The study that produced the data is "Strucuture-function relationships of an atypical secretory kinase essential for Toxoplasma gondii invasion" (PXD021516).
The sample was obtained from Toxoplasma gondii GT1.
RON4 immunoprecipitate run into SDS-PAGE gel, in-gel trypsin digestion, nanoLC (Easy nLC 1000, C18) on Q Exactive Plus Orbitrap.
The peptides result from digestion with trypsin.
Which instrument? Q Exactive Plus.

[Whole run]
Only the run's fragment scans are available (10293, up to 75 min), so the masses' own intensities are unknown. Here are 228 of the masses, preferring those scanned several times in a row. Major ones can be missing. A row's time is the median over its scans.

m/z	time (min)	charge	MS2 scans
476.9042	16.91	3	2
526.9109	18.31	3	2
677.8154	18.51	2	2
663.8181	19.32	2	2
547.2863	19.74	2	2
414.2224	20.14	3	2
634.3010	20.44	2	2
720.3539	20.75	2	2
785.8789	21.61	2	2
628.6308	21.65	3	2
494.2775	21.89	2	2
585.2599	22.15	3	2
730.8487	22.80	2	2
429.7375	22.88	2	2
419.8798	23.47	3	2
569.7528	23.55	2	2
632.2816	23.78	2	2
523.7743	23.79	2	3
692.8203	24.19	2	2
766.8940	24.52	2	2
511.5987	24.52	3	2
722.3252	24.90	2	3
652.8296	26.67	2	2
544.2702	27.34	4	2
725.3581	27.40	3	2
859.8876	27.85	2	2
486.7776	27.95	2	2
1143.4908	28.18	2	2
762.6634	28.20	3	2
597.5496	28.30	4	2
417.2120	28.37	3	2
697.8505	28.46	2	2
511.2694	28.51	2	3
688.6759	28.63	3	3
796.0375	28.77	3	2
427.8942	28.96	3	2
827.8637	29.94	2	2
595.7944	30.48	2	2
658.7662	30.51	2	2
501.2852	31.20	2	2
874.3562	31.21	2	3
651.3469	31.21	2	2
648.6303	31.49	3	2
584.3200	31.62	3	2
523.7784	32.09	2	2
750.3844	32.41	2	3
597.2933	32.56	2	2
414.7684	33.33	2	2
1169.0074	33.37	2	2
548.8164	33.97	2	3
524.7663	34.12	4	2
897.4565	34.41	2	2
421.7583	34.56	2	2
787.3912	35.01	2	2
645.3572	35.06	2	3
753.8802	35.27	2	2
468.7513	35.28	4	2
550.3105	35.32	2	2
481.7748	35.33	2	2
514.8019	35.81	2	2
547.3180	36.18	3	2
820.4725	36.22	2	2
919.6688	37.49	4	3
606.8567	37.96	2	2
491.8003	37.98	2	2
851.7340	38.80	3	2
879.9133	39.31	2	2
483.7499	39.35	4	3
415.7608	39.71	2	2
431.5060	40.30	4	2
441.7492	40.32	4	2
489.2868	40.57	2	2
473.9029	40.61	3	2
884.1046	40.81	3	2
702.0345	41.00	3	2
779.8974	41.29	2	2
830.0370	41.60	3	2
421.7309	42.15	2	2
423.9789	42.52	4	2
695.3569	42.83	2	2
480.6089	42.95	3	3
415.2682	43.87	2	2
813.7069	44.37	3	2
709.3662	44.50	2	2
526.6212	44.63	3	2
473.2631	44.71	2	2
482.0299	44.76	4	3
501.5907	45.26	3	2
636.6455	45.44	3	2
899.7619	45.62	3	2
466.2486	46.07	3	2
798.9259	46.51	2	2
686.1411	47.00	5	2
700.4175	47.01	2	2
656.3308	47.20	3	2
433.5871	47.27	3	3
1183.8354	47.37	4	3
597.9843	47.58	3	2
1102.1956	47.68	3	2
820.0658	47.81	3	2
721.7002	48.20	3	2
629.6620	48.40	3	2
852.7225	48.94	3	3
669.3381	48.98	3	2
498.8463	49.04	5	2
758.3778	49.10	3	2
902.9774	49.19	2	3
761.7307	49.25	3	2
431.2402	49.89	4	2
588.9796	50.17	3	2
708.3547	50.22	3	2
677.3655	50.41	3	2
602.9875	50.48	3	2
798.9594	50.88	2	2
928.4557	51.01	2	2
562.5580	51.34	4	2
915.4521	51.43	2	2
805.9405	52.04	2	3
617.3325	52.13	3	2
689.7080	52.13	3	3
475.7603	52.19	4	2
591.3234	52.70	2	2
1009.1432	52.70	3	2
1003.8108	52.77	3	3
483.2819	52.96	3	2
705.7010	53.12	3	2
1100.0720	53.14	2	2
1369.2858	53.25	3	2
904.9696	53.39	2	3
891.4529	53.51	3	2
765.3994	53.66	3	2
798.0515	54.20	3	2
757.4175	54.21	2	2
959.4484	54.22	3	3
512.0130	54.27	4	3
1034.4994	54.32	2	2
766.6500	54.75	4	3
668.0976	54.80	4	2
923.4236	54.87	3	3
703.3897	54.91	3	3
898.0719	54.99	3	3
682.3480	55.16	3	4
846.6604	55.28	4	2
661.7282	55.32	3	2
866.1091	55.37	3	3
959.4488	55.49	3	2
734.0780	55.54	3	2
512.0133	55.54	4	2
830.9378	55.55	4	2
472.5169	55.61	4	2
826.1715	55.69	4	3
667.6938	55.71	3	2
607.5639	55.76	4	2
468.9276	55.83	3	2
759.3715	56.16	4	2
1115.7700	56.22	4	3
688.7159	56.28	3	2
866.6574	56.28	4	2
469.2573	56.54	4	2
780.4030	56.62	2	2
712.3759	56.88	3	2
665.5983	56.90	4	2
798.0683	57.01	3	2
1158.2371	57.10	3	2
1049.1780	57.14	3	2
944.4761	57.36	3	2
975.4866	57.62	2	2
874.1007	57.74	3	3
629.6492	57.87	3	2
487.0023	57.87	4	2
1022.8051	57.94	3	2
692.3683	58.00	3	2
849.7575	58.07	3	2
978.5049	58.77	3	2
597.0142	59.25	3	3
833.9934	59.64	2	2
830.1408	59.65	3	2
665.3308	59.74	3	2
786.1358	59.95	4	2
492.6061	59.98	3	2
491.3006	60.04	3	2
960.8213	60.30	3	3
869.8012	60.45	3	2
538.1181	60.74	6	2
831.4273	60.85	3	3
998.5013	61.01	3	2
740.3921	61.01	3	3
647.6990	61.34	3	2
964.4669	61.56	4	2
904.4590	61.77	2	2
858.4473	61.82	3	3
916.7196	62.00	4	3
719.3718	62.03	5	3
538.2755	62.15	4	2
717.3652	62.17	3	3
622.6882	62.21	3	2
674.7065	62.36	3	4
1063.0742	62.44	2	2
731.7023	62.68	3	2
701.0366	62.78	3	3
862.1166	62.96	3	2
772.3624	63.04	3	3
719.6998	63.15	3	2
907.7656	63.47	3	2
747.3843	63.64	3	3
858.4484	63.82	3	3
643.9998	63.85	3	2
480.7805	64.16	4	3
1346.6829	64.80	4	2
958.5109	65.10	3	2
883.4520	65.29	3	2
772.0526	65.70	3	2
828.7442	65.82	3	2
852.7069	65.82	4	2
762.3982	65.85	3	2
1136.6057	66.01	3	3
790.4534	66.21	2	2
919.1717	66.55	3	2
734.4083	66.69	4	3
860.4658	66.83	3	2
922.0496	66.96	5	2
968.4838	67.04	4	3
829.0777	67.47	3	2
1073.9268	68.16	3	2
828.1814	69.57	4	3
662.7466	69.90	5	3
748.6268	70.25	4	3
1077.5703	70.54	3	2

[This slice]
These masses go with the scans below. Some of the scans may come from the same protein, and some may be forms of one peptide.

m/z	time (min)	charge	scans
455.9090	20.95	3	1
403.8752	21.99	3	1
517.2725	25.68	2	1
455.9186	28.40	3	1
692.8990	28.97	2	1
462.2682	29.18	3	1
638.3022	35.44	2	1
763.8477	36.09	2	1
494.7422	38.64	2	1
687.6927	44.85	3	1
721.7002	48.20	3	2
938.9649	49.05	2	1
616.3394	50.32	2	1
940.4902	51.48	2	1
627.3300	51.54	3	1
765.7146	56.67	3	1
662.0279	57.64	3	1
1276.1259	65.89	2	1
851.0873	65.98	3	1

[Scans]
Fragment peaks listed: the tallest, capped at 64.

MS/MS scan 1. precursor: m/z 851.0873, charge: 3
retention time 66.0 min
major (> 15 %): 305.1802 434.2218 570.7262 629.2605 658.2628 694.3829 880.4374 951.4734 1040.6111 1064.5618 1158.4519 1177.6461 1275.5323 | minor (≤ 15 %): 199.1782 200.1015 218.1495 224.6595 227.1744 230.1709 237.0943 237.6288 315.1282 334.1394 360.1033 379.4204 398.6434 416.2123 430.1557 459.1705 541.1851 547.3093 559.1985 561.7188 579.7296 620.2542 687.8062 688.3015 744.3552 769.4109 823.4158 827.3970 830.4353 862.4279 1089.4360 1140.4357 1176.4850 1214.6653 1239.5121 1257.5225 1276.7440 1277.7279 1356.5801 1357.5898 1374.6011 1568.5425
ID: AQDDEVGDGTTSVVLLAGEFLESAK (confidence 99%)
Labelled peaks: 880.4374 y8, 951.4734 y9, 1064.5618 y10, 305.1802 y3, 658.2628 b6, 694.3829 y6, 1177.6461 y11, 434.2218 y4, 1158.4519 b12-18, 1275.5323 b13, 547.3093 y5, 1257.5225 b13-18, 200.1015 b2, 823.4158 y7, 1374.6011 b14, 559.1985 b5, 416.2123 y4-18, 315.1282 b3, 360.1033 internal DDE, 1176.4850 b12, 459.1705 internal DDEV, 1089.4360 b11, 227.1744 internal LL, 1357.5898 b14-17, 862.4279 y8-18, 541.1851 b5-18, 334.1394 internal GEF, 1356.5801 b14-18, 199.1782 internal LL-28, 218.1495 y2, 430.1557 b4

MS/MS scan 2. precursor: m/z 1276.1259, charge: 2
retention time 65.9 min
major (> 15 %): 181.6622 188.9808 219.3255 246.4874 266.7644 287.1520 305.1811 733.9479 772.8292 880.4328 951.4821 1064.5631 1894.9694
The same neutral mass as scan 1, in a different charge state and at about the same time. Shared peaks include that scan's y3, y8, y9 and y10.
ID: AQDDEVGDGTTSVVLLAGEFLESAK (confidence 60%)
Labelled peaks: 1064.5631 y10, 951.4821 y9, 880.4328 y8, 305.1811 y3

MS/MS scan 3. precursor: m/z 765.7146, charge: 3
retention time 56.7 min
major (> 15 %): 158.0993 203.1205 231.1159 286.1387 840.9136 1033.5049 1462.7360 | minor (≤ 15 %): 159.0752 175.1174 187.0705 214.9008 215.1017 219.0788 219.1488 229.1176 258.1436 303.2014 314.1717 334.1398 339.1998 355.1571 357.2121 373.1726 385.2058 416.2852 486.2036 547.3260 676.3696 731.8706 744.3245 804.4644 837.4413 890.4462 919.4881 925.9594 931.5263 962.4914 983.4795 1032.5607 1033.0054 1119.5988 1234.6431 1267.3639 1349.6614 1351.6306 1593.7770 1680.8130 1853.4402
ID: MVVDAVSMLDDSLDKEMIGVK (confidence 99%)
Labelled peaks: 203.1205 a2, 231.1159 b2, 286.1387 internal VDA, 840.9136 y15^2+, 1462.7360 y13, 1680.8130 y15, 804.4644 y7, 1119.5988 y10, 1349.6614 y12, 303.2014 y3, 983.4795 y18^2+, 1033.0054 y19^2+, 890.4462 y16^2+, 1234.6431 y11, 187.0705 internal DA, 159.0752 internal DA-28, 925.9594 y17^2+, 215.1017 internal VD, 314.1717 internal VVD, 731.8706 y13^2+, 1032.5607 y9, 355.1571 internal DKE-18, 919.4881 y8, 219.0788 internal SM, 1593.7770 y14, 357.2121 internal LDK, 676.3696 y6, 547.3260 y5, 373.1726 internal DKE, 258.1436 internal KE, 385.2058 internal VVDA, 416.2852 y4, 229.1176 internal LD

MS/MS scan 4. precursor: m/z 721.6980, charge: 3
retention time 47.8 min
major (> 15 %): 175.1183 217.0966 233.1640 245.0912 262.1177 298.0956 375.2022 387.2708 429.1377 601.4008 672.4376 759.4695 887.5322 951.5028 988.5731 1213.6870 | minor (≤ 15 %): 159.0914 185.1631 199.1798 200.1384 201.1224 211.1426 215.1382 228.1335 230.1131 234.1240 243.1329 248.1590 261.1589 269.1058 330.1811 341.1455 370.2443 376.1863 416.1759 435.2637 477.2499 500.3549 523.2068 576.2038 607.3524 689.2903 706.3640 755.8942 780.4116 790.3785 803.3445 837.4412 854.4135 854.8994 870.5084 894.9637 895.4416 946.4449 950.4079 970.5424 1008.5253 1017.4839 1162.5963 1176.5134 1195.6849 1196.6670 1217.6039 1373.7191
ID: FNLFMHC[+57.0215]PQTQSATIVLR (confidence 99%)
Labelled peaks: 262.1177 b2, 759.4695 y7, 233.1640 internal LF-28, 1213.6870 y11, 601.4008 y5, 672.4376 y6, 988.5731 y9, 887.5322 y8, 175.1183 y1, 298.0956 internal HC[+57.0215], 429.1377 internal MHC[+57.0215], 951.5028 y16^2+, 375.2022 b3, 245.0912 b2-17, 387.2708 y3, 950.4079 b7, 500.3549 y4, 435.2637 y8-18^2+, 261.1589 internal LF, 215.1382 internal TI, 416.1759 internal FMH, 269.1058 internal MH, 576.2038 internal FMHC[+57.0215], 1373.7191 y12, 1195.6849 y11-18, 870.5084 y8-17, 523.2068 internal HC[+57.0215]PQ, 230.1131 internal QT, 755.8942 y13^2+, 1008.5253 y17^2+, 1196.6670 y11-17, 790.3785 b6, 234.1240 a2, 200.1384 internal NL-28, 228.1335 internal NL, 607.3524 y11^2+, 370.2443 y3-17

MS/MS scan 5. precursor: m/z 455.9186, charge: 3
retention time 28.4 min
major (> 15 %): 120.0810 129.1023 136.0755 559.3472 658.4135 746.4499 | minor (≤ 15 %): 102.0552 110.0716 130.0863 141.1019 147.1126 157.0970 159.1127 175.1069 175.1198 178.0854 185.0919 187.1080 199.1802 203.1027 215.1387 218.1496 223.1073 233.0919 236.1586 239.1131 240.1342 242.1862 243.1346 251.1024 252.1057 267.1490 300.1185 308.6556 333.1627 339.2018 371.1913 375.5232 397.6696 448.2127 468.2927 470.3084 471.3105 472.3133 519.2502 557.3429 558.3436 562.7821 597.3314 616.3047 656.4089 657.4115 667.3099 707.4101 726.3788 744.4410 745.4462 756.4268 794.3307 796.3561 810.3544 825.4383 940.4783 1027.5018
ID: IKPSDVEEHIAK (confidence 99%)
Labelled peaks: 129.1023 y1-18, 110.0716 imm H, 562.7821 y10^2+, 1027.5018 y9, 218.1496 y2, 147.1126 y1, 130.0863 y1-17, 940.4783 y8, 102.0552 imm E, 726.3788 y6, 242.1862 b2, 375.5232 y10^3+, 468.2927 y4, 597.3314 y5, 825.4383 y7

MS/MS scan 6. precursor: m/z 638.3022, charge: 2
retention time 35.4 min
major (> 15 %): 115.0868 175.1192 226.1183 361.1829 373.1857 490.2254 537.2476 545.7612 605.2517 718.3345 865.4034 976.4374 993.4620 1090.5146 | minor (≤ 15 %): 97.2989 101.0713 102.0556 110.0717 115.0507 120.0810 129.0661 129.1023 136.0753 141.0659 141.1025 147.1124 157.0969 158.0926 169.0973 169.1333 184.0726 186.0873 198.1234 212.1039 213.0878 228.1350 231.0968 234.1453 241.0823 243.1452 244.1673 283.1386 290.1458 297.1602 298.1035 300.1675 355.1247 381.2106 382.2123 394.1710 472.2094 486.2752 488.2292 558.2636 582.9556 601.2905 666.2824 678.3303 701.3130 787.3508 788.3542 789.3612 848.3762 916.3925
ID: GGAPQFLDEADR (confidence 99%)
Labelled peaks: 865.4034 y7, 226.1183 internal PQ, 545.7612 y9^2+, 718.3345 y6, 605.2517 y5, 175.1192 y1, 490.2254 y4, 537.2476 y9-17^2+, 1090.5146 y9, 993.4620 y8, 373.1857 internal PQF, 361.1829 y3, 976.4374 y8-17, 198.1234 internal PQ-28, 488.2292 y8-18^2+, 186.0873 b3, 120.0810 imm F, 101.0713 imm Q, 290.1458 y2, 848.3762 y7-17, 283.1386 b4, 115.0507 b2, 169.0973 internal AP, 394.1710 b5-17, 129.0661 internal GA, 472.2094 y4-18, 102.0556 imm E, 558.2636 b6, 141.1025 internal AP-28, 701.3130 y6-17, 158.0926 a3

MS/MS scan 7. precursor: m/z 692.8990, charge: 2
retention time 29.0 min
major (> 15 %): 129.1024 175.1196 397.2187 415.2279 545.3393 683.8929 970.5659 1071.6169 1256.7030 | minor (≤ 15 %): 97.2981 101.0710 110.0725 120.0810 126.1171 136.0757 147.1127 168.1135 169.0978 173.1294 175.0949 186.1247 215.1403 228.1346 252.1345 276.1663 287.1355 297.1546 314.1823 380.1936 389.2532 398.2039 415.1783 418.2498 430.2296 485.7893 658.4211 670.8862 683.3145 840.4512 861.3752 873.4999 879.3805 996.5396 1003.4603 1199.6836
ID: KGQTPSQIGVTLR (confidence 98%)
Labelled peaks: 970.5659 y9, 683.8929 precursor-18^2+, 397.2187 b4-18, 1071.6169 y10, 1256.7030 y12, 415.2279 b4, 175.1196 y1, 545.3393 y5, 485.7893 y9^2+, 658.4211 y6, 389.2532 y3, 314.1823 b3, 1199.6836 y11, 996.5396 b10, 186.1247 b2, 297.1546 b3-17, 287.1355 internal GQT, 169.0978 b2-17, 398.2039 b4-17, 215.1403 internal TL, 168.1135 b2-18, 840.4512 b8, 873.4999 y8, 101.0710 imm Q

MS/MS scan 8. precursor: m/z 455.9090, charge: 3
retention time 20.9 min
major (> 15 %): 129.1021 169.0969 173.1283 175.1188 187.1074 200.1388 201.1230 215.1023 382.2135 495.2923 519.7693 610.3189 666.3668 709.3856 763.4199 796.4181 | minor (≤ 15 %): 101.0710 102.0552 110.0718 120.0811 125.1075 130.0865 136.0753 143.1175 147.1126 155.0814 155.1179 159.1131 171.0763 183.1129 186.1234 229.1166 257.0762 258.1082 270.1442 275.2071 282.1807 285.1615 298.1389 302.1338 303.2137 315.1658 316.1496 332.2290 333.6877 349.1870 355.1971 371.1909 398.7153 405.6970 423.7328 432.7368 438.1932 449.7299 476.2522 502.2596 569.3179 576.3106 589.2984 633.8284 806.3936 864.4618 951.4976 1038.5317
ID: VDLSSTPPHEKR (confidence 99%)
Labelled peaks: 382.2135 y6^2+, 763.4199 y6, 215.1023 b2, 187.1074 a2, 666.3668 y5, 175.1188 y1, 519.7693 y9^2+, 303.2137 y2, 110.0718 imm H, 333.6877 y5^2+, 229.1166 internal DL, 1038.5317 y9, 951.4976 y8, 633.8284 y11^2+, 576.3106 y10^2+, 432.7368 y7^2+, 476.2522 y8^2+, 285.1615 y4^2+, 102.0552 imm E, 569.3179 y4, 316.1496 internal DLS, 423.7328 y7-18^2+, 298.1389 internal DLS-18, 864.4618 y7
Probable co-eluting peptide: LSVDYGKK (2+), giving 147.1126 y1, 201.1230 b2, 275.2071 y2, 332.2290 y3, 495.2923 y4, 610.3189 y5, 709.3856 y6, 796.4181 y7

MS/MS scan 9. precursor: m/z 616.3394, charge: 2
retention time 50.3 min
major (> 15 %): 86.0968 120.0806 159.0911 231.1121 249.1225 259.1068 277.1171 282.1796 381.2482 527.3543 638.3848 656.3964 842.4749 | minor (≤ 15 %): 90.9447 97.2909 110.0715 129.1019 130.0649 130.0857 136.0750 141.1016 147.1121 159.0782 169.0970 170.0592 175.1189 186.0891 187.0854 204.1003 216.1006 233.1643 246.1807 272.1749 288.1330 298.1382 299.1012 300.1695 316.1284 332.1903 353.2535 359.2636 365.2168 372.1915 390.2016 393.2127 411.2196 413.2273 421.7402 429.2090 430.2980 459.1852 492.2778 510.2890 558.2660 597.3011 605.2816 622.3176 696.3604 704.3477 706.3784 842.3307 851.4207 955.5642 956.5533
ID: EFIWEPALVK (confidence 99%)
Labelled peaks: 86.0968 imm L/I, 527.3543 y5, 249.1225 a2, 277.1171 b2, 842.4749 y7, 159.0911 imm W, 120.0806 imm F, 656.3964 y6, 282.1796 internal PAL, 638.3848 y6-18, 259.1068 b2-18, 381.2482 internal PALV, 147.1121 y1, 246.1807 y2, 316.1284 internal WE, 955.5642 y8, 300.1695 internal IW, 169.0970 internal PA, 129.1019 y1-18, 141.1016 internal PA-28, 413.2273 y7-17^2+, 411.2196 internal EPAL, 359.2636 y3, 558.2660 b4-18, 272.1749 internal IW-28, 130.0857 y1-17, 298.1382 internal EPA, 429.2090 internal IWE, 421.7402 y7^2+, 430.2980 y4, 390.2016 b3, 372.1915 b3-18, 288.1330 internal WE-28

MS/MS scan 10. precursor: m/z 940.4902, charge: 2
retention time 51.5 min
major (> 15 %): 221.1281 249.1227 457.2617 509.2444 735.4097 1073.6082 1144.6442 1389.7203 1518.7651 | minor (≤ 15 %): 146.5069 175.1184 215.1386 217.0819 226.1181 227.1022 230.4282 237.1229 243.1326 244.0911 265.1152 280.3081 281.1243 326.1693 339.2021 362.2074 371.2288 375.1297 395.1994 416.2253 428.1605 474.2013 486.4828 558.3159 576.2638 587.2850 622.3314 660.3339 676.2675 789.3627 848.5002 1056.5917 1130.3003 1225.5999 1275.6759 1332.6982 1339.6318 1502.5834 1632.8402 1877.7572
ID: TFIEGGMAPQILINGYR (confidence 99%)
Labelled peaks: 1073.6082 y9, 249.1227 b2, 1144.6442 y10, 221.1281 a2, 1389.7203 y13, 1518.7651 y14, 735.4097 y6, 509.2444 y4, 1275.6759 y11, 1332.6982 y12, 622.3314 y5, 362.2074 b3, 395.1994 y3, 848.5002 y7, 175.1184 y1, 243.1326 internal IE, 789.3627 b8-18, 1056.5917 y9-17, 226.1181 internal PQ, 339.2021 internal PQI, 587.2850 b6-18, 215.1386 internal IE-28, 244.0911 internal EGG, 375.1297 internal EGGM

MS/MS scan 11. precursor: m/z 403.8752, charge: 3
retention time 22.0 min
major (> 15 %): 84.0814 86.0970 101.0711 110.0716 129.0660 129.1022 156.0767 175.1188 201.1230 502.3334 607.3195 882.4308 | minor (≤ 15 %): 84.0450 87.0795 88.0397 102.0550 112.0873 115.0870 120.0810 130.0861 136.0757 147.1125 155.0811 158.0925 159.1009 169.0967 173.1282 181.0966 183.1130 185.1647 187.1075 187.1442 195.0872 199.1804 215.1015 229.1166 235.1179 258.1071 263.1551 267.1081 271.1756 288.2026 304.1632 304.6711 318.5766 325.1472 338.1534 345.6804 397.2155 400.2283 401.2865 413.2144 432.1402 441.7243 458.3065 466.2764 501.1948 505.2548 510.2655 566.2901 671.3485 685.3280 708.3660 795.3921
Compared with scan 8, the neutral mass is about 156.10 Da lighter. The peaks in common include scan 8's b2. Shifted by that mass, divided by the ion's charge: that scan's y2 to 147.1125 (y1 here), y4 to 413.2144 (y3 here), y5 to 510.2655 (y4 here), y6 to 607.3195 (y5 here), y6^2+ to 304.1632 (y5^2+ here).
ID: VDLSSTPPHEK (confidence 99%)
Labelled peaks: 86.0970 imm L/I, 110.0716 imm H, 607.3195 y5, 84.0814 imm K-17, 129.1022 y1-18, 882.4308 y8, 187.1075 a2, 510.2655 y4, 84.0450 imm E-18, 215.1015 b2, 304.1632 y5^2+, 147.1125 y1, 413.2144 y3, 130.0861 y1-17, 708.3660 y6, 345.6804 y6-18^2+, 102.0550 imm E, 88.0397 imm D, 795.3921 y7

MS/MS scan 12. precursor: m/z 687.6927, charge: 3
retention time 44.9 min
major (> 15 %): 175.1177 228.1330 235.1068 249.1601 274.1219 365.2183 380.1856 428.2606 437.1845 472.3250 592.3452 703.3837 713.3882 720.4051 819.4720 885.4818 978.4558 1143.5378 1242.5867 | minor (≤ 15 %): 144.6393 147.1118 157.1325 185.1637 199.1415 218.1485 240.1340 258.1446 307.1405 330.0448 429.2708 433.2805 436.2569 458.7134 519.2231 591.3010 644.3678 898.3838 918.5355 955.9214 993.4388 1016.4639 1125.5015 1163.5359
ID: KVTGGSYTDSFVVQGVAFAK (confidence 90%)
Labelled peaks: 819.4720 y8, 592.3452 y6, 720.4051 y7, 978.4558 b10-18, 1143.5378 b11, 365.2183 y3, 228.1330 internal GVA, 703.3837 y7-17, 1242.5867 b12, 436.2569 y4, 218.1485 y2, 147.1118 y1, 918.5355 y9, 240.1340 internal VTG-18, 1125.5015 b11-18, 258.1446 internal VTG

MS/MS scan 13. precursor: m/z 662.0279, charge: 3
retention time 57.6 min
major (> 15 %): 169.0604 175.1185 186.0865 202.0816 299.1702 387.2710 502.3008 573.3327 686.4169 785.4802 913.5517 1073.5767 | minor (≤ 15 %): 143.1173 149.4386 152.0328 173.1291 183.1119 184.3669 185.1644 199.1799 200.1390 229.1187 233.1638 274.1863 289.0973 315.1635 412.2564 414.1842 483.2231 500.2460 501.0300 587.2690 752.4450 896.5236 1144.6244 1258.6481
ID: GQIISNINAC[+57.0215]QVIADIVR (confidence 99%)
Labelled peaks: 686.4169 y6, 186.0865 b2, 573.3327 y5, 299.1702 b3, 785.4802 y7, 175.1185 y1, 387.2710 y3, 913.5517 y8, 502.3008 y4, 169.0604 b2-17, 1073.5767 y9, 202.0816 internal SN, 1258.6481 y11, 289.0973 internal C[+57.0215]Q, 1144.6244 y10, 896.5236 y8-17, 274.1863 y2, 412.2564 b4, 229.1187 internal DI, 315.1635 internal ISN

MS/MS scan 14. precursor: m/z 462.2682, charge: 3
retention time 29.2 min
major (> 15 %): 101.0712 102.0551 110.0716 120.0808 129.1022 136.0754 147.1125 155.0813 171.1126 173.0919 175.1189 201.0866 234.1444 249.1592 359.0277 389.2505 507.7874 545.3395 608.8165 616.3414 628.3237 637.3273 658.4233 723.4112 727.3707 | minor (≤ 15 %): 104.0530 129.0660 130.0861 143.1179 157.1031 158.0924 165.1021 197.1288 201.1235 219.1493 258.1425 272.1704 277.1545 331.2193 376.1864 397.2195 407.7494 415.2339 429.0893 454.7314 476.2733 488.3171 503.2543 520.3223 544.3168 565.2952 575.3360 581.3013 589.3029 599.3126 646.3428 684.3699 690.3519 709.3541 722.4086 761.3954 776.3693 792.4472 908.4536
Same neutral mass as scan 7, in a different charge state and at about the same time. The peaks in common include scan 7's b4, y1, y3, y5 and y6.
ID: KGQTPSQIGVTLR (confidence 99%)
Labelled peaks: 545.3395 y5, 175.1189 y1, 727.3707 b7, 101.0712 imm Q, 658.4233 y6, 389.2505 y3, 488.3171 y4, 581.3013 b6-18, 415.2339 b4, 397.2195 b4-18, 709.3541 b7-18, 158.0924 y1-17, 599.3126 b6

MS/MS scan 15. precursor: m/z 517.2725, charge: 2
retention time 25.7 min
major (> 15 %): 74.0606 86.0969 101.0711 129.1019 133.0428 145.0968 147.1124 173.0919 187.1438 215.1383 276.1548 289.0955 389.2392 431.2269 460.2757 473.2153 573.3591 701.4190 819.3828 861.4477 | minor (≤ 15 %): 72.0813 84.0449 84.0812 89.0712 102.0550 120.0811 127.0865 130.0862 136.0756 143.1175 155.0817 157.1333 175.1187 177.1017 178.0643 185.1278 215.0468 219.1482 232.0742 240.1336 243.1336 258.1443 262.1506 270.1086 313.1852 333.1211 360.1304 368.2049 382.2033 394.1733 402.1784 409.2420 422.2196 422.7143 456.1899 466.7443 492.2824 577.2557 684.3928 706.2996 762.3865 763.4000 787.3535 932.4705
ID: TAC[+57.0215]QLAIEK (confidence 99%)
Labelled peaks: 145.0968 a2, 173.0919 b2, 133.0428 imm C(cam), 86.0969 imm L/I, 861.4477 y7, 573.3591 y5, 74.0606 a1, 460.2757 y4, 147.1124 y1, 289.0955 internal C[+57.0215]Q, 129.1019 y1-18, 276.1548 y2, 431.2269 y7^2+, 473.2153 internal AC[+57.0215]QL, 701.4190 y6, 389.2392 y3, 101.0711 imm Q, 258.1443 y2-18, 684.3928 y6-17, 84.0812 imm K-17, 130.0862 y1-17, 84.0449 imm E-18, 402.1784 internal C[+57.0215]QL, 157.1333 internal LA-28, 155.0817 b2-18, 185.1278 internal LA, 422.7143 y7-17^2+, 243.1336 internal IE, 232.0742 internal AC[+57.0215], 422.2196 y7-18^2+, 313.1852 internal QLA, 466.7443 y8^2+, 360.1304 internal AC[+57.0215]Q, 333.1211 b3, 102.0550 imm E
Probable co-eluting peptide: TLLEGEESR (2+), giving 175.1187 y1, 215.1383 b2, 262.1506 y2, 577.2557 y5, 706.2996 y6, 819.3828 y7, 932.4705 y8

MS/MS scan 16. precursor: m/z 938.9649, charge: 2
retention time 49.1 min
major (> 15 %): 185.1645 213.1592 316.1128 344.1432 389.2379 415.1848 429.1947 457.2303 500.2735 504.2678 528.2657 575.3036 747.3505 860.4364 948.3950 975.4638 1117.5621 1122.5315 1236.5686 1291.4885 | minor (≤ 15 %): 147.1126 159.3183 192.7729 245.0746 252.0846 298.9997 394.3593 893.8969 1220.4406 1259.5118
ID: IVEDAINFDLGDADIEK (confidence 99%)
Labelled peaks: 185.1645 a2, 1236.5686 y11, 213.1592 b2, 860.4364 y8, 575.3036 y5, 747.3505 y7, 528.2657 b5, 429.1947 internal EDAI, 975.4638 y9, 1122.5315 y10, 504.2678 y4, 344.1432 internal VED, 389.2379 y3, 457.2303 b4, 316.1128 internal EDA, 500.2735 a5, 415.1848 internal VEDA, 147.1126 y1, 245.0746 internal ED

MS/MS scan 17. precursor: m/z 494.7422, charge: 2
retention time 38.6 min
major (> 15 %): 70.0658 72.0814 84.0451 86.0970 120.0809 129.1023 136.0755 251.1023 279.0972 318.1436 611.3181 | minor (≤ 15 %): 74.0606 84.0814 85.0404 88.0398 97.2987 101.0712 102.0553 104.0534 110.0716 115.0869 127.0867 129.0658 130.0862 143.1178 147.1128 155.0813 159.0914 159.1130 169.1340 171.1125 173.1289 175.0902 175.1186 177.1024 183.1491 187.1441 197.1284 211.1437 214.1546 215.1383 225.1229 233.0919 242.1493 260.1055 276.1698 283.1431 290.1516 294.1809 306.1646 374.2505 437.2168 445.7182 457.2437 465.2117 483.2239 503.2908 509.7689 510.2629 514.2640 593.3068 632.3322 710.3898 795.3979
ID: DYVPGYFK (confidence 99%)
Labelled peaks: 251.1023 a2, 611.3181 y5, 279.0972 b2, 72.0814 imm V, 70.0658 imm P, 136.0755 imm Y, 318.1436 internal PGY, 120.0809 imm F, 129.1023 y1-18, 84.0814 imm K-17, 155.0813 internal PG, 197.1284 internal VP, 294.1809 y2, 147.1128 y1, 465.2117 internal PGYF, 710.3898 y6, 306.1646 y5^2+, 514.2640 y4, 130.0862 y1-17, 127.0867 internal PG-28, 457.2437 y3, 88.0398 a1, 169.1340 internal VP-28, 276.1698 y2-18

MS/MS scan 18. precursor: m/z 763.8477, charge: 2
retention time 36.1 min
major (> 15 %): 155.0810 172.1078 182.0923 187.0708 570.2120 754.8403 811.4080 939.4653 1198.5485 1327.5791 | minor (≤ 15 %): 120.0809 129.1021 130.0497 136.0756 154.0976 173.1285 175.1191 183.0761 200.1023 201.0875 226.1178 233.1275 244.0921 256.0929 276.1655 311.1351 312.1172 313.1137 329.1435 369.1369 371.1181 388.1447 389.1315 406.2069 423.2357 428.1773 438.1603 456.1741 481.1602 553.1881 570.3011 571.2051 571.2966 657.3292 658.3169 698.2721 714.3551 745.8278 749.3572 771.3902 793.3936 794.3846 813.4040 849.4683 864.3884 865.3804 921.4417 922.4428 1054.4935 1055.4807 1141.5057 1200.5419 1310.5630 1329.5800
ID: QAEGSDQPGSFFTR (confidence 99%)
Labelled peaks: 811.4080 y7, 754.8403 precursor-18^2+, 939.4653 y8, 1198.5485 y11, 182.0923 b2-18, 1327.5791 y12, 155.0810 internal PG, 570.2120 b6-18, 172.1078 a2, 187.0708 internal EG, 1054.4935 y9, 200.1023 b2, 312.1172 b3-17, 922.4428 y8-17, 183.0761 b2-17, 423.2357 y3, 714.3551 y6, 175.1191 y1, 329.1435 b3, 570.3011 y4, 311.1351 b3-18, 369.1369 b4-17, 276.1655 y2, 794.3846 y7-17, 657.3292 y5, 698.2721 b7-18, 388.1447 internal GSDQ, 120.0809 imm F, 244.0921 internal DQ, 406.2069 y7^2+, 456.1741 b5-17, 201.0875 internal AE, 1310.5630 y12-17, 793.3936 y7-18, 389.1315 internal EGSD, 428.1773 internal SDQP, 226.1178 internal QP

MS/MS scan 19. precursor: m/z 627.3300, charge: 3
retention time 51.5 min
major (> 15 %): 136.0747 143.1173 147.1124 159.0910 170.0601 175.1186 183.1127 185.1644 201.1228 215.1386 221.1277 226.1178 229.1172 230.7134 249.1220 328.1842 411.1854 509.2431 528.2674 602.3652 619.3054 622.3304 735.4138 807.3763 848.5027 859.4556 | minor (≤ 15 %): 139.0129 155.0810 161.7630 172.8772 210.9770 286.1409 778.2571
The same neutral mass as scan 10, in a different charge state and at about the same time. Shared peaks include scan 10's b2, y1, y4, y5, y6 and y7.
ID: TFIEGGMAPQILINGYR (confidence 90%)
Labelled peaks: 735.4138 y6, 136.0747 imm Y, 221.1277 a2, 622.3304 y5, 226.1178 internal PQ, 509.2431 y4, 175.1186 y1, 848.5027 y7, 249.1220 b2, 807.3763 b8

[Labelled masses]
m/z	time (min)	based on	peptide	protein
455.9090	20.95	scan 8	VDLSSTPPHEKR	T-complex protein 1 subunit eta (S7UKY6)
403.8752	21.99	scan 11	VDLSSTPPHEK	T-complex protein 1 subunit eta (S7UKY6)
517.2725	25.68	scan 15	TAC[+57.0215]QLAIEK	T-complex protein 1 subunit eta (S7UKY6)
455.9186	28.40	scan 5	IKPSDVEEHIAK	Ribosomal protein RPS13 (S7V498)
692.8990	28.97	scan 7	KGQTPSQIGVTLR	Ribosomal protein RPS13 (S7V498)
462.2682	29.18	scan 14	KGQTPSQIGVTLR	Ribosomal protein RPS13 (S7V498)
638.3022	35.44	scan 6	GGAPQFLDEADR	T-complex protein 1 subunit eta (S7UKY6)
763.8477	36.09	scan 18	QAEGSDQPGSFFTR	TBC domain containing protein (A0A125YX09)
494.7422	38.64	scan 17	DYVPGYFK	TBC domain containing protein (A0A125YX09)
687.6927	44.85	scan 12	KVTGGSYTDSFVVQGVAFAK	T-complex protein 1 subunit eta (S7UKY6)
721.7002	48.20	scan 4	FNLFMHC[+57.0215]PQTQSATIVLR	T-complex protein 1 subunit eta (S7UKY6)
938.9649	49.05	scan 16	IVEDAINFDLGDADIEK	TBC domain containing protein (A0A125YX09)
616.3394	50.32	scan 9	EFIWEPALVK	T-complex protein 1 subunit eta (S7UKY6)
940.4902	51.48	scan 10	TFIEGGMAPQILINGYR	T-complex protein 1 subunit eta (S7UKY6)
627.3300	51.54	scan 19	TFIEGGMAPQILINGYR	T-complex protein 1 subunit eta (S7UKY6)
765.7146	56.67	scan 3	MVVDAVSMLDDSLDKEMIGVK	T-complex protein 1 subunit eta (S7UKY6)
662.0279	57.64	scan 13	GQIISNINAC[+57.0215]QVIADIVR	T-complex protein 1 subunit eta (S7UKY6)
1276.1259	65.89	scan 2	AQDDEVGDGTTSVVLLAGEFLESAK (uncertain)	T-complex protein 1 subunit eta (S7UKY6), if the peptide is right
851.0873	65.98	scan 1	AQDDEVGDGTTSVVLLAGEFLESAK	T-complex protein 1 subunit eta (S7UKY6)

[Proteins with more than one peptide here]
- Scans 1, 3, 4, 6, 8, 9, 10, 11, 12, 13, 15 and 19: 11 peptides of T-complex protein 1 subunit eta (TGGT1_297500, S7UKY6). These scans cover residues 23-40, 87-137, 143-154, 180-220, 360-389 and 495-504 of its 546 residues. Scan 2 may belong here too.
- Scans 5, 7 and 14: 2 peptides of Ribosomal protein RPS13 (TGGT1_270380, S7V498). These scans cover residues 28-39 and 43-55 of its 151 residues.
- Scans 16, 17 and 18: 3 peptides of TBC domain containing protein (TGGT1_226550, A0A125YX09). These scans cover residues 129-136 and 246-276 of its 315 residues.